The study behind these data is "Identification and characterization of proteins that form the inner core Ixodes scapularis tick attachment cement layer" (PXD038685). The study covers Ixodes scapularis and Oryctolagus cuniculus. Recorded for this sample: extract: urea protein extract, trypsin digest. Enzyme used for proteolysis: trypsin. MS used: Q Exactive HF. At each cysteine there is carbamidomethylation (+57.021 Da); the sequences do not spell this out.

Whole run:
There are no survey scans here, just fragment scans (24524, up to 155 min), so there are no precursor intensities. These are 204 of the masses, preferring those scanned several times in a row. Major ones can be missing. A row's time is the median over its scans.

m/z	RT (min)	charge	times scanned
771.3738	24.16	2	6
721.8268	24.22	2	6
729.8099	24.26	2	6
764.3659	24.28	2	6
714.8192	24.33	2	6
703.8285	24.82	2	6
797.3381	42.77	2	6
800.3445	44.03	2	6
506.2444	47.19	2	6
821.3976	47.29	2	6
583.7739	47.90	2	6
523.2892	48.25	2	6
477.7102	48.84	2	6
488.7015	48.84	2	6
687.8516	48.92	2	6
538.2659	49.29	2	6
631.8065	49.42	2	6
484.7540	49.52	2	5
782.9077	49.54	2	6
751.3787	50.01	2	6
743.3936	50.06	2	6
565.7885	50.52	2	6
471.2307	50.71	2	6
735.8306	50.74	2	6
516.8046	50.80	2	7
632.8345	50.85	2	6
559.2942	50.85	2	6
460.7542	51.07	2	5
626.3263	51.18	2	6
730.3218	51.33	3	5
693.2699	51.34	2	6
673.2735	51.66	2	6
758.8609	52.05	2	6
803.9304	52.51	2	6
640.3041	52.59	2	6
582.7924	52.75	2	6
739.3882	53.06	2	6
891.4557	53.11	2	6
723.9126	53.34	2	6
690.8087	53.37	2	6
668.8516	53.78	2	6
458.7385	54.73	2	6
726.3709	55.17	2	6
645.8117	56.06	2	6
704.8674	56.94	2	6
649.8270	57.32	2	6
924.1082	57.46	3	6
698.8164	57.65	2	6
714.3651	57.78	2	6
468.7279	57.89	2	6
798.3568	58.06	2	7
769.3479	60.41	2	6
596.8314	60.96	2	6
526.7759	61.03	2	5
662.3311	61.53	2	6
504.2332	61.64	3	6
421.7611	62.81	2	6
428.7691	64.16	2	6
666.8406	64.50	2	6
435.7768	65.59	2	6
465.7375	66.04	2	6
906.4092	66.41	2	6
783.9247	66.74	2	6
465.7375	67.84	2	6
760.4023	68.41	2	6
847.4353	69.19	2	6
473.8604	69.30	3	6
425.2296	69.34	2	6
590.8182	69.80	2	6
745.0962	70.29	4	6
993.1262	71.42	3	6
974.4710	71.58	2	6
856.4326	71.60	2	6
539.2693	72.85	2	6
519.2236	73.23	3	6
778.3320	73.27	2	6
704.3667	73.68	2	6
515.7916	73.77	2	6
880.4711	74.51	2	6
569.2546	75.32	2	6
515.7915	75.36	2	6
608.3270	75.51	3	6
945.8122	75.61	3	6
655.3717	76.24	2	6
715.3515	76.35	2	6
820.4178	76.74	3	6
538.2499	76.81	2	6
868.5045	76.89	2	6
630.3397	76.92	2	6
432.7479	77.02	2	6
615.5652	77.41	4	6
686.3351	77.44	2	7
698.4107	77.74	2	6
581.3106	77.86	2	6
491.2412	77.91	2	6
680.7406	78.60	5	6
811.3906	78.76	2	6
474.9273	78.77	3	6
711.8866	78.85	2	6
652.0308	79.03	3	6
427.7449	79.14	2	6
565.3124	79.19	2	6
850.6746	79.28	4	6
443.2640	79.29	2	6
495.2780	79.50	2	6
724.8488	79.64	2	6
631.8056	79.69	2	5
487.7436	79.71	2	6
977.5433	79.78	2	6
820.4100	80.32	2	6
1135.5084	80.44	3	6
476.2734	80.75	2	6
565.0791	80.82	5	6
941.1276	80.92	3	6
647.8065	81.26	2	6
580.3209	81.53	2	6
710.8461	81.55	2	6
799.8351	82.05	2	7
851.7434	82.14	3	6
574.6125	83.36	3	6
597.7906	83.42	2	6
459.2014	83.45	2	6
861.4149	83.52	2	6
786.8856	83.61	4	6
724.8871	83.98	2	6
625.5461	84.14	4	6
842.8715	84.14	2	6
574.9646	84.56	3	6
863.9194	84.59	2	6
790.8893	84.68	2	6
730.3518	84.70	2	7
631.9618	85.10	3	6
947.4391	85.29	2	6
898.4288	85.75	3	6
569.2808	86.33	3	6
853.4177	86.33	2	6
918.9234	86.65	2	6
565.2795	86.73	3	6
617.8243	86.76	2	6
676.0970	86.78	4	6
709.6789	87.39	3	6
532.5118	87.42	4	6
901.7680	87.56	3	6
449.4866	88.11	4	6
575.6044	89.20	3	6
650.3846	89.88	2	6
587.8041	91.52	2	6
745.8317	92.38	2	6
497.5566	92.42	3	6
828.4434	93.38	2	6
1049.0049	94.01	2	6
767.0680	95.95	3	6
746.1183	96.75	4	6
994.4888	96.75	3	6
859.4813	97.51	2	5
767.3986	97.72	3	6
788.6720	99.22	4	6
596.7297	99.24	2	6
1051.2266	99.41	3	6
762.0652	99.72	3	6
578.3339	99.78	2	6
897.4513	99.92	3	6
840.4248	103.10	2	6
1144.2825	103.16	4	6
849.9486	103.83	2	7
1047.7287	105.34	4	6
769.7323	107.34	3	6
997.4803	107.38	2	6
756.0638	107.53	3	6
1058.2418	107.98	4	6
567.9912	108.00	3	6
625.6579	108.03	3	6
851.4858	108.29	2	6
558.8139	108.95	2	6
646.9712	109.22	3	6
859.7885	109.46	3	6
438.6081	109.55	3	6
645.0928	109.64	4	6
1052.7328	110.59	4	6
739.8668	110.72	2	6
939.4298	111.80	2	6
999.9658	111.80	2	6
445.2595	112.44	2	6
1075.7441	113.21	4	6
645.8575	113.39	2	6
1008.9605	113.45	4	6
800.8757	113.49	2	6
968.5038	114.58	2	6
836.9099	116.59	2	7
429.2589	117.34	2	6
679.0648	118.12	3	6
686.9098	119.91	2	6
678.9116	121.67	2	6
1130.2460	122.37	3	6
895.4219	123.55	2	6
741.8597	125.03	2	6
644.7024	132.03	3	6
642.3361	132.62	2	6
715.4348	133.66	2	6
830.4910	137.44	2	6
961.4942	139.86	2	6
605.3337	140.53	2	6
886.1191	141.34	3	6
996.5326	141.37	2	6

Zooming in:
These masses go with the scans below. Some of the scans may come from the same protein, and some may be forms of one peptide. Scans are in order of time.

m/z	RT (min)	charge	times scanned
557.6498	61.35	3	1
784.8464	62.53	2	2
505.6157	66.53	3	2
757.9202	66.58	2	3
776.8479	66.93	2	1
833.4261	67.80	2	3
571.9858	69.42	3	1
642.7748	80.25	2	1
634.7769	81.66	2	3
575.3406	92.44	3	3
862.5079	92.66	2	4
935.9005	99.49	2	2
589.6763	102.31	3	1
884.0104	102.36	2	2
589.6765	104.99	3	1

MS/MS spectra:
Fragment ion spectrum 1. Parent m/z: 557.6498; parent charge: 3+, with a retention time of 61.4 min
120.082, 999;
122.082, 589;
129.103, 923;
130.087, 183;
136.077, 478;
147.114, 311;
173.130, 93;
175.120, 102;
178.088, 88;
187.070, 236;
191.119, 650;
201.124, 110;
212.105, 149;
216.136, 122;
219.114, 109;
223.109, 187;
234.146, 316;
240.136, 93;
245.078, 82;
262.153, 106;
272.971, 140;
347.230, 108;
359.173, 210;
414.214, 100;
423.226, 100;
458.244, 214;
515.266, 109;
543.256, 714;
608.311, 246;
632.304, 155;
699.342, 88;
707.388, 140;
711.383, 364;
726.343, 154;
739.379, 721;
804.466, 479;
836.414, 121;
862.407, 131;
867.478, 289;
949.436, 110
Shortlist:
* REQEPVKPNFVISK (confidence 99%)
Peaks accounted for: 147.114: y1 | 234.146: y2 | 347.230: y3 | 804.466: y7 | 414.214: b3 | 543.256: b4 | 739.379: b6 | 867.478: b7 | 129.103: y1-H2O | 130.087: y1-NH3 | 216.136: y2-H2O | 711.383: a6 | 173.130: internal IS-CO | 201.124: internal IS | 212.105: internal PN | 359.173: internal PNF | 458.244: internal PNFV | 120.082: immonium F

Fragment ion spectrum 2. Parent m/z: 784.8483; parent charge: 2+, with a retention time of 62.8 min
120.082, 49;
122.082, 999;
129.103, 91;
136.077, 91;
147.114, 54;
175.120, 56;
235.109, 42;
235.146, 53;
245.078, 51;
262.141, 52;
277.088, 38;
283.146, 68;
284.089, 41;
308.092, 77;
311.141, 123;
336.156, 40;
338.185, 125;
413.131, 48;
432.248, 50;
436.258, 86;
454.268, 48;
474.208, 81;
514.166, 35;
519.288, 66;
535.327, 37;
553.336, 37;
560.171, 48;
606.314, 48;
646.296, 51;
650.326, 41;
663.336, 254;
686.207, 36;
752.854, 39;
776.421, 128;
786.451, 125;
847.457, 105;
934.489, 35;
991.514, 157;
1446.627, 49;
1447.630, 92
Shortlist:
* EGDEM[Oxidation]GSALGSSGLDK (confidence 99%)
Peaks accounted for: 147.114: y1 | 262.141: y2 | 432.248: y4 | 606.314: y6 | 663.336: y7 | 776.421: y8 | 847.457: y9 | 934.489: y10 | 991.514: y11 | 129.103: y1-H2O | 284.089: b3-H2O | 413.131: b4-H2O | 560.171: b5-H2O

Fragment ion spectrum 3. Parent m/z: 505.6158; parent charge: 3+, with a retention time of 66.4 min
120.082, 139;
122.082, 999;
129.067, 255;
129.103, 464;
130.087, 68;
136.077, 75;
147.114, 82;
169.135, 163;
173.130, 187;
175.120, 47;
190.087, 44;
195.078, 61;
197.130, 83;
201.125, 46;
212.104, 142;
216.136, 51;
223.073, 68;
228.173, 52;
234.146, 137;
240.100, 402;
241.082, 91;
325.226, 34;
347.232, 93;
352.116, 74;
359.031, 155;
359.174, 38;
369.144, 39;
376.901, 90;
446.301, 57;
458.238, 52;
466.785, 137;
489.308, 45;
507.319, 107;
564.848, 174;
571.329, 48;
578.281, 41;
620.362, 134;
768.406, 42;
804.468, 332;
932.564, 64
Compared with scan 1, the neutral mass is about 156.10 Da lighter. The peaks in common include scan 1's y1, y2, y3 and y7.
Shortlist:
* EQEPVKPNFVISK (confidence 99%)
Peaks accounted for: 147.114: y1 | 234.146: y2 | 347.232: y3 | 446.301: y4 | 804.468: y7 | 932.564: y8 | 466.785: y8++ | 564.848: y10++ | 376.901: y10+++ | 129.103: y1-H2O | 130.087: y1-NH3 | 216.136: y2-H2O | 507.319: y9-H2O++ | 620.362: y11-H2O++ | 240.100: b2-H2O | 241.082: b2-NH3 | 369.144: b3-H2O | 325.226: internal PVK | 359.174: internal PNF | 571.329: internal PNFVI | 120.082: immonium F

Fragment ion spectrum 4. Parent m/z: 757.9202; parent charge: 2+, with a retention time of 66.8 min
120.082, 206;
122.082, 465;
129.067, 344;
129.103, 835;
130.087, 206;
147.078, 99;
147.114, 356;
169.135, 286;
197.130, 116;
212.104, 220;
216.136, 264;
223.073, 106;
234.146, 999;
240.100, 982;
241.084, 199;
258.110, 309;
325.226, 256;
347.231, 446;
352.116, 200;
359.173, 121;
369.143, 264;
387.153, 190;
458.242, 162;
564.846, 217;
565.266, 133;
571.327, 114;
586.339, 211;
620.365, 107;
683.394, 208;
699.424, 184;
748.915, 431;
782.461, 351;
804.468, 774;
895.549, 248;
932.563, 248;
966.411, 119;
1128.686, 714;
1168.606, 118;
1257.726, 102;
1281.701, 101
The same neutral mass as scan 3, in a different charge state and at about the same time. Recurring here: that scan's y1, y2, y3, y7, y8 and y10++.
Shortlist:
* EQEPVKPNFVISK (confidence 99%)
Peaks accounted for: 147.114: y1 | 234.146: y2 | 347.231: y3 | 804.468: y7 | 932.563: y8 | 1128.686: y10 | 564.846: y10++ | 1257.726: y11 | 258.110: b2 | 387.153: b3 | 1168.606: b10 | 1281.701: b11 | 129.103: y1-H2O | 130.087: y1-NH3 | 216.136: y2-H2O | 620.365: y11-H2O++ | 240.100: b2-H2O | 241.084: b2-NH3 | 369.143: b3-H2O | 565.266: b5-H2O | 748.915: precursor-H2O++ | 169.135: internal PV-CO | 197.130: internal PV | 212.104: internal PN | 325.226: internal PVK | 359.173: internal PNF | 458.242: internal PNFV | 571.327: internal PNFVI | 683.394: internal PVKPNF | 120.082: immonium F

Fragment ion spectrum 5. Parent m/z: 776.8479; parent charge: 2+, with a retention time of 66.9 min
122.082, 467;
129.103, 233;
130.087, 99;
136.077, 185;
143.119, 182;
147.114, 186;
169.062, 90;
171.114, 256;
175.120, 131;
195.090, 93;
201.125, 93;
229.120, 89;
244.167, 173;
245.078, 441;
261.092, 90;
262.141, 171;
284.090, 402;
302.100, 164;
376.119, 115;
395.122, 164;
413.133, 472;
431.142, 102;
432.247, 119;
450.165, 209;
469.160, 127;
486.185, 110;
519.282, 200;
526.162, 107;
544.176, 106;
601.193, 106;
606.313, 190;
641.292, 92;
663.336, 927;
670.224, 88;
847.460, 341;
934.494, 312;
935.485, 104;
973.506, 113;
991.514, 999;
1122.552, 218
Compared with scan 2, the neutral mass is about 16.00 Da lighter. Recurring here: scan 2's y1, y2, y4, y6, y7, y9, y10 and y11.
Shortlist:
* EGDEMGSALGSSGLDK (confidence 99%)
Peaks accounted for: 147.114: y1 | 262.141: y2 | 432.247: y4 | 519.282: y5 | 606.313: y6 | 663.336: y7 | 847.460: y9 | 934.494: y10 | 991.514: y11 | 1122.552: y12 | 302.100: b3 | 431.142: b4 | 129.103: y1-H2O | 130.087: y1-NH3 | 973.506: y11-H2O | 169.062: b2-H2O | 284.090: b3-H2O | 413.133: b4-H2O | 544.176: b5-H2O | 601.193: b6-H2O | 143.119: internal LG-CO | 171.114: internal LG | 201.125: internal LD-CO | 229.120: internal LD | 245.078: internal DE | 261.092: internal EM | 376.119: internal DEM

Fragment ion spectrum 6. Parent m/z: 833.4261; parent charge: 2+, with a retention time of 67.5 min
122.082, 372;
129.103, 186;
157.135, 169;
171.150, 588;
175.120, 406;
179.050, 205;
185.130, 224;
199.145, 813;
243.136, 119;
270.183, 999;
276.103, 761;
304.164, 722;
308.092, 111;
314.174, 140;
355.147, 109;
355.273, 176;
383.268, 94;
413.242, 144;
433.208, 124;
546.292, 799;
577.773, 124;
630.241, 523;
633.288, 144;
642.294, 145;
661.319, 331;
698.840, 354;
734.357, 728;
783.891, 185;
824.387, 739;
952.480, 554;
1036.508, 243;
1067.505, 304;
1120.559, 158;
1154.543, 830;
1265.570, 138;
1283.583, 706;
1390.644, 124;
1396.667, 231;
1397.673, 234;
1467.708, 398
Shortlist:
* VVALESDKYDLEER (confidence 99%)
Peaks accounted for: 175.120: y1 | 304.164: y2 | 433.208: y3 | 546.292: y4 | 661.319: y5 | 824.387: y6 | 952.480: y7 | 1067.505: y8 | 1154.543: y9 | 577.773: y9++ | 1283.583: y10 | 642.294: y10++ | 1396.667: y11 | 698.840: y11++ | 1467.708: y12 | 734.357: y12++ | 783.891: y13++ | 199.145: b2 | 270.183: b3 | 383.268: b4 | 1120.559: b10 | 1265.570: y10-H2O | 633.288: y10-H2O++ | 171.150: a2 | 355.273: a4 | 157.135: internal AL-CO | 185.130: internal AL | 243.136: internal LE | 314.174: internal ALE | 413.242: internal VALE | 1397.673: y11 M+1

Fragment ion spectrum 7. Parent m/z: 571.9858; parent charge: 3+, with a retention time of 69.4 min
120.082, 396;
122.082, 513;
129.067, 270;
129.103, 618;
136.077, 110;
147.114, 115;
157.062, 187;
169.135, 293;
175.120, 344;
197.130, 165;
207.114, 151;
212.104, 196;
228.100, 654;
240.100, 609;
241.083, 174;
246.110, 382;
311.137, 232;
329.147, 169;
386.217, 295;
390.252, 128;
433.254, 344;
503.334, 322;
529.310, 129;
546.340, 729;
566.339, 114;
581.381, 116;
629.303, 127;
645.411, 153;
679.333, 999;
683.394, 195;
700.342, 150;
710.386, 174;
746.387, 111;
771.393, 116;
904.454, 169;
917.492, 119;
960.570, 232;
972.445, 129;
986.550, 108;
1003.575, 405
Shortlist:
* EQEPVKPNFVISK[Carbamyl]R (confidence 40%)
Peaks accounted for: 175.120: y1 | 433.254: y3 | 546.340: y4 | 645.411: y5 | 1003.575: y8 | 566.339: y9++ | 529.310: y4-NH3 | 986.550: y8-NH3 | 240.100: b2-H2O | 241.083: b2-NH3 | 904.454: b8-H2O | 683.394: internal PVKPNF | 120.082: immonium F

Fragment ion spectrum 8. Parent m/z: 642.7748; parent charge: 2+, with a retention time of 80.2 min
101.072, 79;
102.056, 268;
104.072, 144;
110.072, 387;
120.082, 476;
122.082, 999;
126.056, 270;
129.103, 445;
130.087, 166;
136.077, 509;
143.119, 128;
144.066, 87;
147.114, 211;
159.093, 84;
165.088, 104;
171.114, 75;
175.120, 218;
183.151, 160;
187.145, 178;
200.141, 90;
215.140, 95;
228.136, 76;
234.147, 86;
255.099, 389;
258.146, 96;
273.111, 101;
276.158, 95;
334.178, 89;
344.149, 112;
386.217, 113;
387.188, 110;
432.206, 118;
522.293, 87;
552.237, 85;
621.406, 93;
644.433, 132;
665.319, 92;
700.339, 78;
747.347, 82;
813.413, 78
Shortlist:
* [Acetyl]-TEAEM[Oxidation]LM[Oxidation]EEK (confidence 99%)
Peaks accounted for: 147.114: y1 | 276.158: y2 | 552.237: y4 | 665.319: y5 | 144.066: b1 | 273.111: b2 | 344.149: b3 | 129.103: y1-H2O | 130.087: y1-NH3 | 258.146: y2-H2O | 387.188: y3-H2O | 255.099: b2-H2O | 102.056: immonium E

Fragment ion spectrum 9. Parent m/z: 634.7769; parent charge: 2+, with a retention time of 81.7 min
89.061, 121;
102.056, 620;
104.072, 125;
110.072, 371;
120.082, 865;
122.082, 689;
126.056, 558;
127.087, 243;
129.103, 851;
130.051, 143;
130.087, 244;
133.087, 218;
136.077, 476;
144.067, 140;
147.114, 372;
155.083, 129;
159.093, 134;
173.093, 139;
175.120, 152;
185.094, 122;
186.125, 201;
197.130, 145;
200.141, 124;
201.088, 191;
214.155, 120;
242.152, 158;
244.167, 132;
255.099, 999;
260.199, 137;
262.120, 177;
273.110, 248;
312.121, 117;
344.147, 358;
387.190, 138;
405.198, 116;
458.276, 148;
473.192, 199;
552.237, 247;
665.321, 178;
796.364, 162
Relative to scan 8, this peptide measures about 16.00 Da lighter. Recurring here: that scan's b1, b2, b3, y1, y4 and y5.
Shortlist:
* [Acetyl]-TEAEMLM[Oxidation]EEK (confidence 99%)
Peaks accounted for: 147.114: y1 | 405.198: y3 | 552.237: y4 | 665.321: y5 | 796.364: y6 | 144.067: b1 | 273.110: b2 | 344.147: b3 | 473.192: b4 | 129.103: y1-H2O | 130.087: y1-NH3 | 387.190: y3-H2O | 255.099: b2-H2O | 102.056: immonium E

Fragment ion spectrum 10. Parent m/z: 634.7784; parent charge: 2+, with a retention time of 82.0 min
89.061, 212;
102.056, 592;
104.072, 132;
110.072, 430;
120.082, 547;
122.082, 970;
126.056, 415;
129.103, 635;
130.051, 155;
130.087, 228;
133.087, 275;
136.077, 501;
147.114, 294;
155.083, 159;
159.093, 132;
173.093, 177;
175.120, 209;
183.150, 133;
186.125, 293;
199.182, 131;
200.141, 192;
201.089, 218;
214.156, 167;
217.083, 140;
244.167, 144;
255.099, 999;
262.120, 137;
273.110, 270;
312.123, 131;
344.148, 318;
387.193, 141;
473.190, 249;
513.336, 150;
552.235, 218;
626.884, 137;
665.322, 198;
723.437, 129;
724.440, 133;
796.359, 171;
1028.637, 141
The same precursor as scan 9 and at about the same time. The peaks in common include that scan's b2, b3, b4, y1, y4, y5 and y6.
Shortlist:
* [Acetyl]-TEAEMLM[Oxidation]EEK (confidence 99%)
Peaks accounted for: 147.114: y1 | 552.235: y4 | 665.322: y5 | 796.359: y6 | 273.110: b2 | 344.148: b3 | 473.190: b4 | 129.103: y1-H2O | 130.087: y1-NH3 | 387.193: y3-H2O | 255.099: b2-H2O | 102.056: immonium E

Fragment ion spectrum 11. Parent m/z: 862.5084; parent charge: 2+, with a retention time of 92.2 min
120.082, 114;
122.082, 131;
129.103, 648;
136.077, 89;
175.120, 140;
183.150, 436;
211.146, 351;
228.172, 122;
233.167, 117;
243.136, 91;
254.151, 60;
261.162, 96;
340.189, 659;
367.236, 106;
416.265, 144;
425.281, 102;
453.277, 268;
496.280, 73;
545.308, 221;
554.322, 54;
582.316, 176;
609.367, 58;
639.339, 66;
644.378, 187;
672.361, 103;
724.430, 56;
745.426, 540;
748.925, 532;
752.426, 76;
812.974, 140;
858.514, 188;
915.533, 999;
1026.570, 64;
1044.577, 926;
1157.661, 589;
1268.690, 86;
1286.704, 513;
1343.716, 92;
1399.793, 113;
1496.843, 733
Shortlist:
* VKPLEIEGLTVEQLR (confidence 99%)
Peaks accounted for: 175.120: y1 | 416.265: y3 | 545.308: y4 | 644.378: y5 | 745.426: y6 | 858.514: y7 | 915.533: y8 | 1044.577: y9 | 1157.661: y10 | 1286.704: y11 | 1399.793: y12 | 1496.843: y13 | 748.925: y13++ | 812.974: y14++ | 228.172: b2 | 1026.570: y9-H2O | 1268.690: y11-H2O | 211.146: b2-NH3 | 243.136: internal LE | 340.189: internal PLE | 453.277: internal PLEI | 582.316: internal PLEIE | 639.339: internal PLEIEG

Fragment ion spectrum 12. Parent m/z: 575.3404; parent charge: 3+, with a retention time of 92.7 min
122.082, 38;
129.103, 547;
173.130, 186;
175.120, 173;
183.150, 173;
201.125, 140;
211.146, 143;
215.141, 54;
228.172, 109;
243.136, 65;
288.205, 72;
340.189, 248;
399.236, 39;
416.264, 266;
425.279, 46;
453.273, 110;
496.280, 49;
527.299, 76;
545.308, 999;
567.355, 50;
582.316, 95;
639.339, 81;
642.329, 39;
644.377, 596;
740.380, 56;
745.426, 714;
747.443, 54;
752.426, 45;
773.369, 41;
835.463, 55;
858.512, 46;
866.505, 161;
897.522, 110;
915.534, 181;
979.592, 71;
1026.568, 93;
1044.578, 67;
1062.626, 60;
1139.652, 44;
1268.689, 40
The same neutral mass as scan 11, at another charge and at about the same time. Shared peaks include that scan's y1, y3, y4, y5, y6, y7, y8 and y9.
Shortlist:
* VKPLEIEGLTVEQLR (confidence 98%)
Peaks accounted for: 175.120: y1 | 288.205: y2 | 416.264: y3 | 545.308: y4 | 644.377: y5 | 745.426: y6 | 858.512: y7 | 915.534: y8 | 1044.578: y9 | 228.172: b2 | 567.355: b5 | 866.505: b8 | 979.592: b9 | 399.236: y3-NH3 | 527.299: y4-H2O | 897.522: y8-H2O | 1026.568: y9-H2O | 1139.652: y10-H2O | 1268.689: y11-H2O | 211.146: b2-NH3 | 1062.626: b10-H2O | 173.130: internal TV-CO | 201.125: internal TV | 215.141: internal LT | 243.136: internal LE | 340.189: internal PLE | 453.273: internal PLEI | 582.316: internal PLEIE | 639.339: internal PLEIEG

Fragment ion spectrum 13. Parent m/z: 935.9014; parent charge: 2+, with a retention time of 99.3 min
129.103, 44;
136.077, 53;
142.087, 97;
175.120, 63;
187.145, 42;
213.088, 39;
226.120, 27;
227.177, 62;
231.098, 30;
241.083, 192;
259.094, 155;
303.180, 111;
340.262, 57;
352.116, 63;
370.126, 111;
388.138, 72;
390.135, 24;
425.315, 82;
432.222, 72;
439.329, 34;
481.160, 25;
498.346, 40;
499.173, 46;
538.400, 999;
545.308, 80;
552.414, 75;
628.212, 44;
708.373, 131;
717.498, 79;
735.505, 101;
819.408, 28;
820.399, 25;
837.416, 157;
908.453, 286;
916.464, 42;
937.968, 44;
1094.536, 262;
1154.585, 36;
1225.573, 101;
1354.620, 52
Shortlist:
* EEEEEMWAEYLEQR (confidence 99%)
Peaks accounted for: 175.120: y1 | 303.180: y2 | 432.222: y3 | 545.308: y4 | 708.373: y5 | 837.416: y6 | 908.453: y7 | 1094.536: y8 | 1225.573: y9 | 1354.620: y10 | 259.094: b2 | 388.138: b3 | 819.408: y6-H2O | 241.083: b2-H2O | 370.126: b3-H2O | 499.173: b4-H2O | 628.212: b5-H2O | 231.098: a2 | 390.135: internal EEM | 136.077: immonium Y

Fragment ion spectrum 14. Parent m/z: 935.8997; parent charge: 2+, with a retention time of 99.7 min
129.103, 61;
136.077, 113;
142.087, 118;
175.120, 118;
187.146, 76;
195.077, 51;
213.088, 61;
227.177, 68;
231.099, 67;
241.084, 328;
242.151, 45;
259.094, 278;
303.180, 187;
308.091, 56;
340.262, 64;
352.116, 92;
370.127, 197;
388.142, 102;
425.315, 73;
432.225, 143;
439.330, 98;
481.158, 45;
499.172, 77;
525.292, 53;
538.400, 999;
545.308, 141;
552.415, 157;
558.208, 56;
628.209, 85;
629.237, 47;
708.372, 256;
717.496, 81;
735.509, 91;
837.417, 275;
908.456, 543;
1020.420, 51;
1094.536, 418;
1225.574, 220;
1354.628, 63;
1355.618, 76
Same precursor as scan 13 and at about the same time. Recurring here: that scan's y3, y4, y5, y6, y7, y8, y9 and y10.
Shortlist:
* EEEEEMWAEYLEQR (confidence 99%)
Peaks accounted for: 175.120: y1 | 303.180: y2 | 432.225: y3 | 545.308: y4 | 708.372: y5 | 837.417: y6 | 908.456: y7 | 1094.536: y8 | 1225.574: y9 | 1354.628: y10 | 259.094: b2 | 388.142: b3 | 241.084: b2-H2O | 370.127: b3-H2O | 499.172: b4-H2O | 628.209: b5-H2O | 231.099: a2 | 136.077: immonium Y

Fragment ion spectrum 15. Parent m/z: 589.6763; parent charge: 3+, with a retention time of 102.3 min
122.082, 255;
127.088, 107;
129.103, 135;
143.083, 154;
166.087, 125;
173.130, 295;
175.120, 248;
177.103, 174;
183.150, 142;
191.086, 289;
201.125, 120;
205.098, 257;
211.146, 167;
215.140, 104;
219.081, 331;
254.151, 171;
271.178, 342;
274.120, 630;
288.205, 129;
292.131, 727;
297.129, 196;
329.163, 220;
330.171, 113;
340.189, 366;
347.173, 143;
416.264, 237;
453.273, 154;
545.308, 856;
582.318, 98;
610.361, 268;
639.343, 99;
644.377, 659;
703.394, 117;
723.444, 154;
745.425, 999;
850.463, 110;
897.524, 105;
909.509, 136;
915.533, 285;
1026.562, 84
Relative to scan 11, the neutral mass is about 43.00 Da heavier. Shared peaks include scan 11's y1, y3, y4, y5, y6 and y8. Shifted by that mass: that scan's b2 to 271.178.
Shortlist:
* [Carbamyl]-VKPLEIEGLTVEQLR (confidence 65%)
* VK[Carbamyl]PLEIEGLTVEQLR (confidence 20%)
Fragments explained for the leading candidate: 175.120: y1 | 288.205: y2 | 416.264: y3 | 545.308: y4 | 644.377: y5 | 745.425: y6 | 915.533: y8 | 143.083: b1 | 271.178: b2 | 610.361: b5 | 723.444: b6 | 909.509: b8 | 897.524: y8-H2O | 1026.562: y9-H2O | 254.151: b2-NH3 | 127.088: b2-H2O++ | 173.130: internal TV-CO | 183.150: internal PL-CO | 201.125: internal TV | 211.146: internal PL | 215.140: internal LT | 340.189: internal PLE | 453.273: internal PLEI | 582.318: internal PLEIE | 639.343: internal PLEIEG

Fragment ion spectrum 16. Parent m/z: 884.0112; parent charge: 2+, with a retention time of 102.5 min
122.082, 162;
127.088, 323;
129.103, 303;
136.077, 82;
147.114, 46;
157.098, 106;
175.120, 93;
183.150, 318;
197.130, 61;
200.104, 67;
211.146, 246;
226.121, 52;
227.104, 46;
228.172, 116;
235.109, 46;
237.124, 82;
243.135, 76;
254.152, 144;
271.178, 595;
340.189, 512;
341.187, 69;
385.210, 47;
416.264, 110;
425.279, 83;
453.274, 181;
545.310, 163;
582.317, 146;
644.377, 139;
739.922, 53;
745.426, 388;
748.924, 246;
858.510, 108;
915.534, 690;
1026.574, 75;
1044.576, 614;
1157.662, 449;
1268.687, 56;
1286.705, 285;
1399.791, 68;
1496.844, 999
Against scan 11, the neutral mass is about 43.01 Da heavier. Shared peaks include that scan's y7, y8, y9, y10, y11, y12, y13 and y13++. Moved by the same mass: that scan's b2 to 271.178.
Shortlist:
* VK[Carbamyl]PLEIEGLTVEQLR (confidence 85%)
* [Carbamyl]-VKPLEIEGLTVEQLR (confidence 5%)
Fragments explained for the leading candidate: 175.120: y1 | 416.264: y3 | 545.310: y4 | 644.377: y5 | 745.426: y6 | 858.510: y7 | 915.534: y8 | 1044.576: y9 | 1157.662: y10 | 1286.705: y11 | 1399.791: y12 | 1496.844: y13 | 748.924: y13++ | 271.178: b2 | 1026.574: y9-H2O | 1268.687: y11-H2O | 739.922: y13-H2O++ | 254.152: b2-NH3 | 183.150: internal PL-CO | 211.146: internal PL | 243.135: internal LE | 340.189: internal PLE | 453.274: internal PLEI | 582.317: internal PLEIE

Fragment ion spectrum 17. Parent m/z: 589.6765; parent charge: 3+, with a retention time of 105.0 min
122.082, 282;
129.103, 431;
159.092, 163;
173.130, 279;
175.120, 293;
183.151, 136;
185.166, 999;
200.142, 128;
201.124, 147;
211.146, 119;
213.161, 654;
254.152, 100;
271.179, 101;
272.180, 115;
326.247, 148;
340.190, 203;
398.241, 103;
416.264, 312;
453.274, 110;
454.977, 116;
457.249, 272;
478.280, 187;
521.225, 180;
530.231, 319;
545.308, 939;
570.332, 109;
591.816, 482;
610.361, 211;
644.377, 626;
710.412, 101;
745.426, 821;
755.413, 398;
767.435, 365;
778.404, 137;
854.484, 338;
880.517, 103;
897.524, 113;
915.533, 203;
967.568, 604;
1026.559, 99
Same neutral mass as scan 16, in a different charge state, but 2 min later. The peaks in common include that scan's b2, y1, y3, y4, y5, y6 and y8.
Shortlist:
* VK[Carbamyl]PLEIEGLTVEQLR (confidence 50%)
* [Carbamyl]-VKPLEIEGLTVEQLR (confidence 35%)
Fragments explained for the leading candidate: 175.120: y1 | 416.264: y3 | 545.308: y4 | 644.377: y5 | 745.426: y6 | 915.533: y8 | 271.179: b2 | 610.361: b5 | 897.524: y8-H2O | 1026.559: y9-H2O | 570.332: y10-H2O++ | 254.152: b2-NH3 | 340.190: internal PLE | 453.274: internal PLEI

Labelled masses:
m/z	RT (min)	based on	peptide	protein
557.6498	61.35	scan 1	REQEPVKPNFVISK	Putative troponin t skeletal muscle (A0A4D5RHZ7)
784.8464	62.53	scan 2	EGDEM[Oxidation]GSALGSSGLDK	Putative troponin t skeletal muscle (A0A4D5RHZ7)
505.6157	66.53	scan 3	EQEPVKPNFVISK	Putative troponin t skeletal muscle (A0A4D5RHZ7)
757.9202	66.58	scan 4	EQEPVKPNFVISK	Putative troponin t skeletal muscle (A0A4D5RHZ7)
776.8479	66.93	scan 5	EGDEMGSALGSSGLDK	Putative troponin t skeletal muscle (A0A4D5RHZ7)
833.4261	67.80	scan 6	VVALESDKYDLEER	Putative troponin t skeletal muscle (A0A4D5RHZ7)
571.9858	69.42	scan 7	EQEPVKPNFVISK[Carbamyl]R (only a guess)	Putative troponin t skeletal muscle (A0A4D5RHZ7), if the peptide is right
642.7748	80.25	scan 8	[Acetyl]-TEAEM[Oxidation]LM[Oxidation]EEK	Putative troponin t skeletal muscle (A0A4D5RHZ7)
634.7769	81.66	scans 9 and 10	[Acetyl]-TEAEMLM[Oxidation]EEK	Putative troponin t skeletal muscle (A0A4D5RHZ7)
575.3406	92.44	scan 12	VKPLEIEGLTVEQLR	Putative troponin t skeletal muscle (A0A4D5RHZ7)
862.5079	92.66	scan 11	VKPLEIEGLTVEQLR	Putative troponin t skeletal muscle (A0A4D5RHZ7)
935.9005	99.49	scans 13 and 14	EEEEEMWAEYLEQR	Putative troponin t skeletal muscle (A0A4D5RHZ7)
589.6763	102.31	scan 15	[Carbamyl]-VKPLEIEGLTVEQLR (site uncertain)	Putative troponin t skeletal muscle (A0A4D5RHZ7)
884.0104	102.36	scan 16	VK[Carbamyl]PLEIEGLTVEQLR (site uncertain)	Putative troponin t skeletal muscle (A0A4D5RHZ7)
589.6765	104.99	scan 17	VK[Carbamyl]PLEIEGLTVEQLR (site uncertain)	Putative troponin t skeletal muscle (A0A4D5RHZ7)

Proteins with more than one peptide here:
- Scans 1, 2, 3, 4, 5, 6, 8, 9, 10, 11, 12, 13, 14, 15, 16 and 17: 7 peptides of Putative troponin t skeletal muscle (A0A4D5RHZ7). These scans cover residues 2-11, 17-30, 109-122, 124-139, 169-183 and 193-206 of its 387 residues. Scan 7 may belong here too.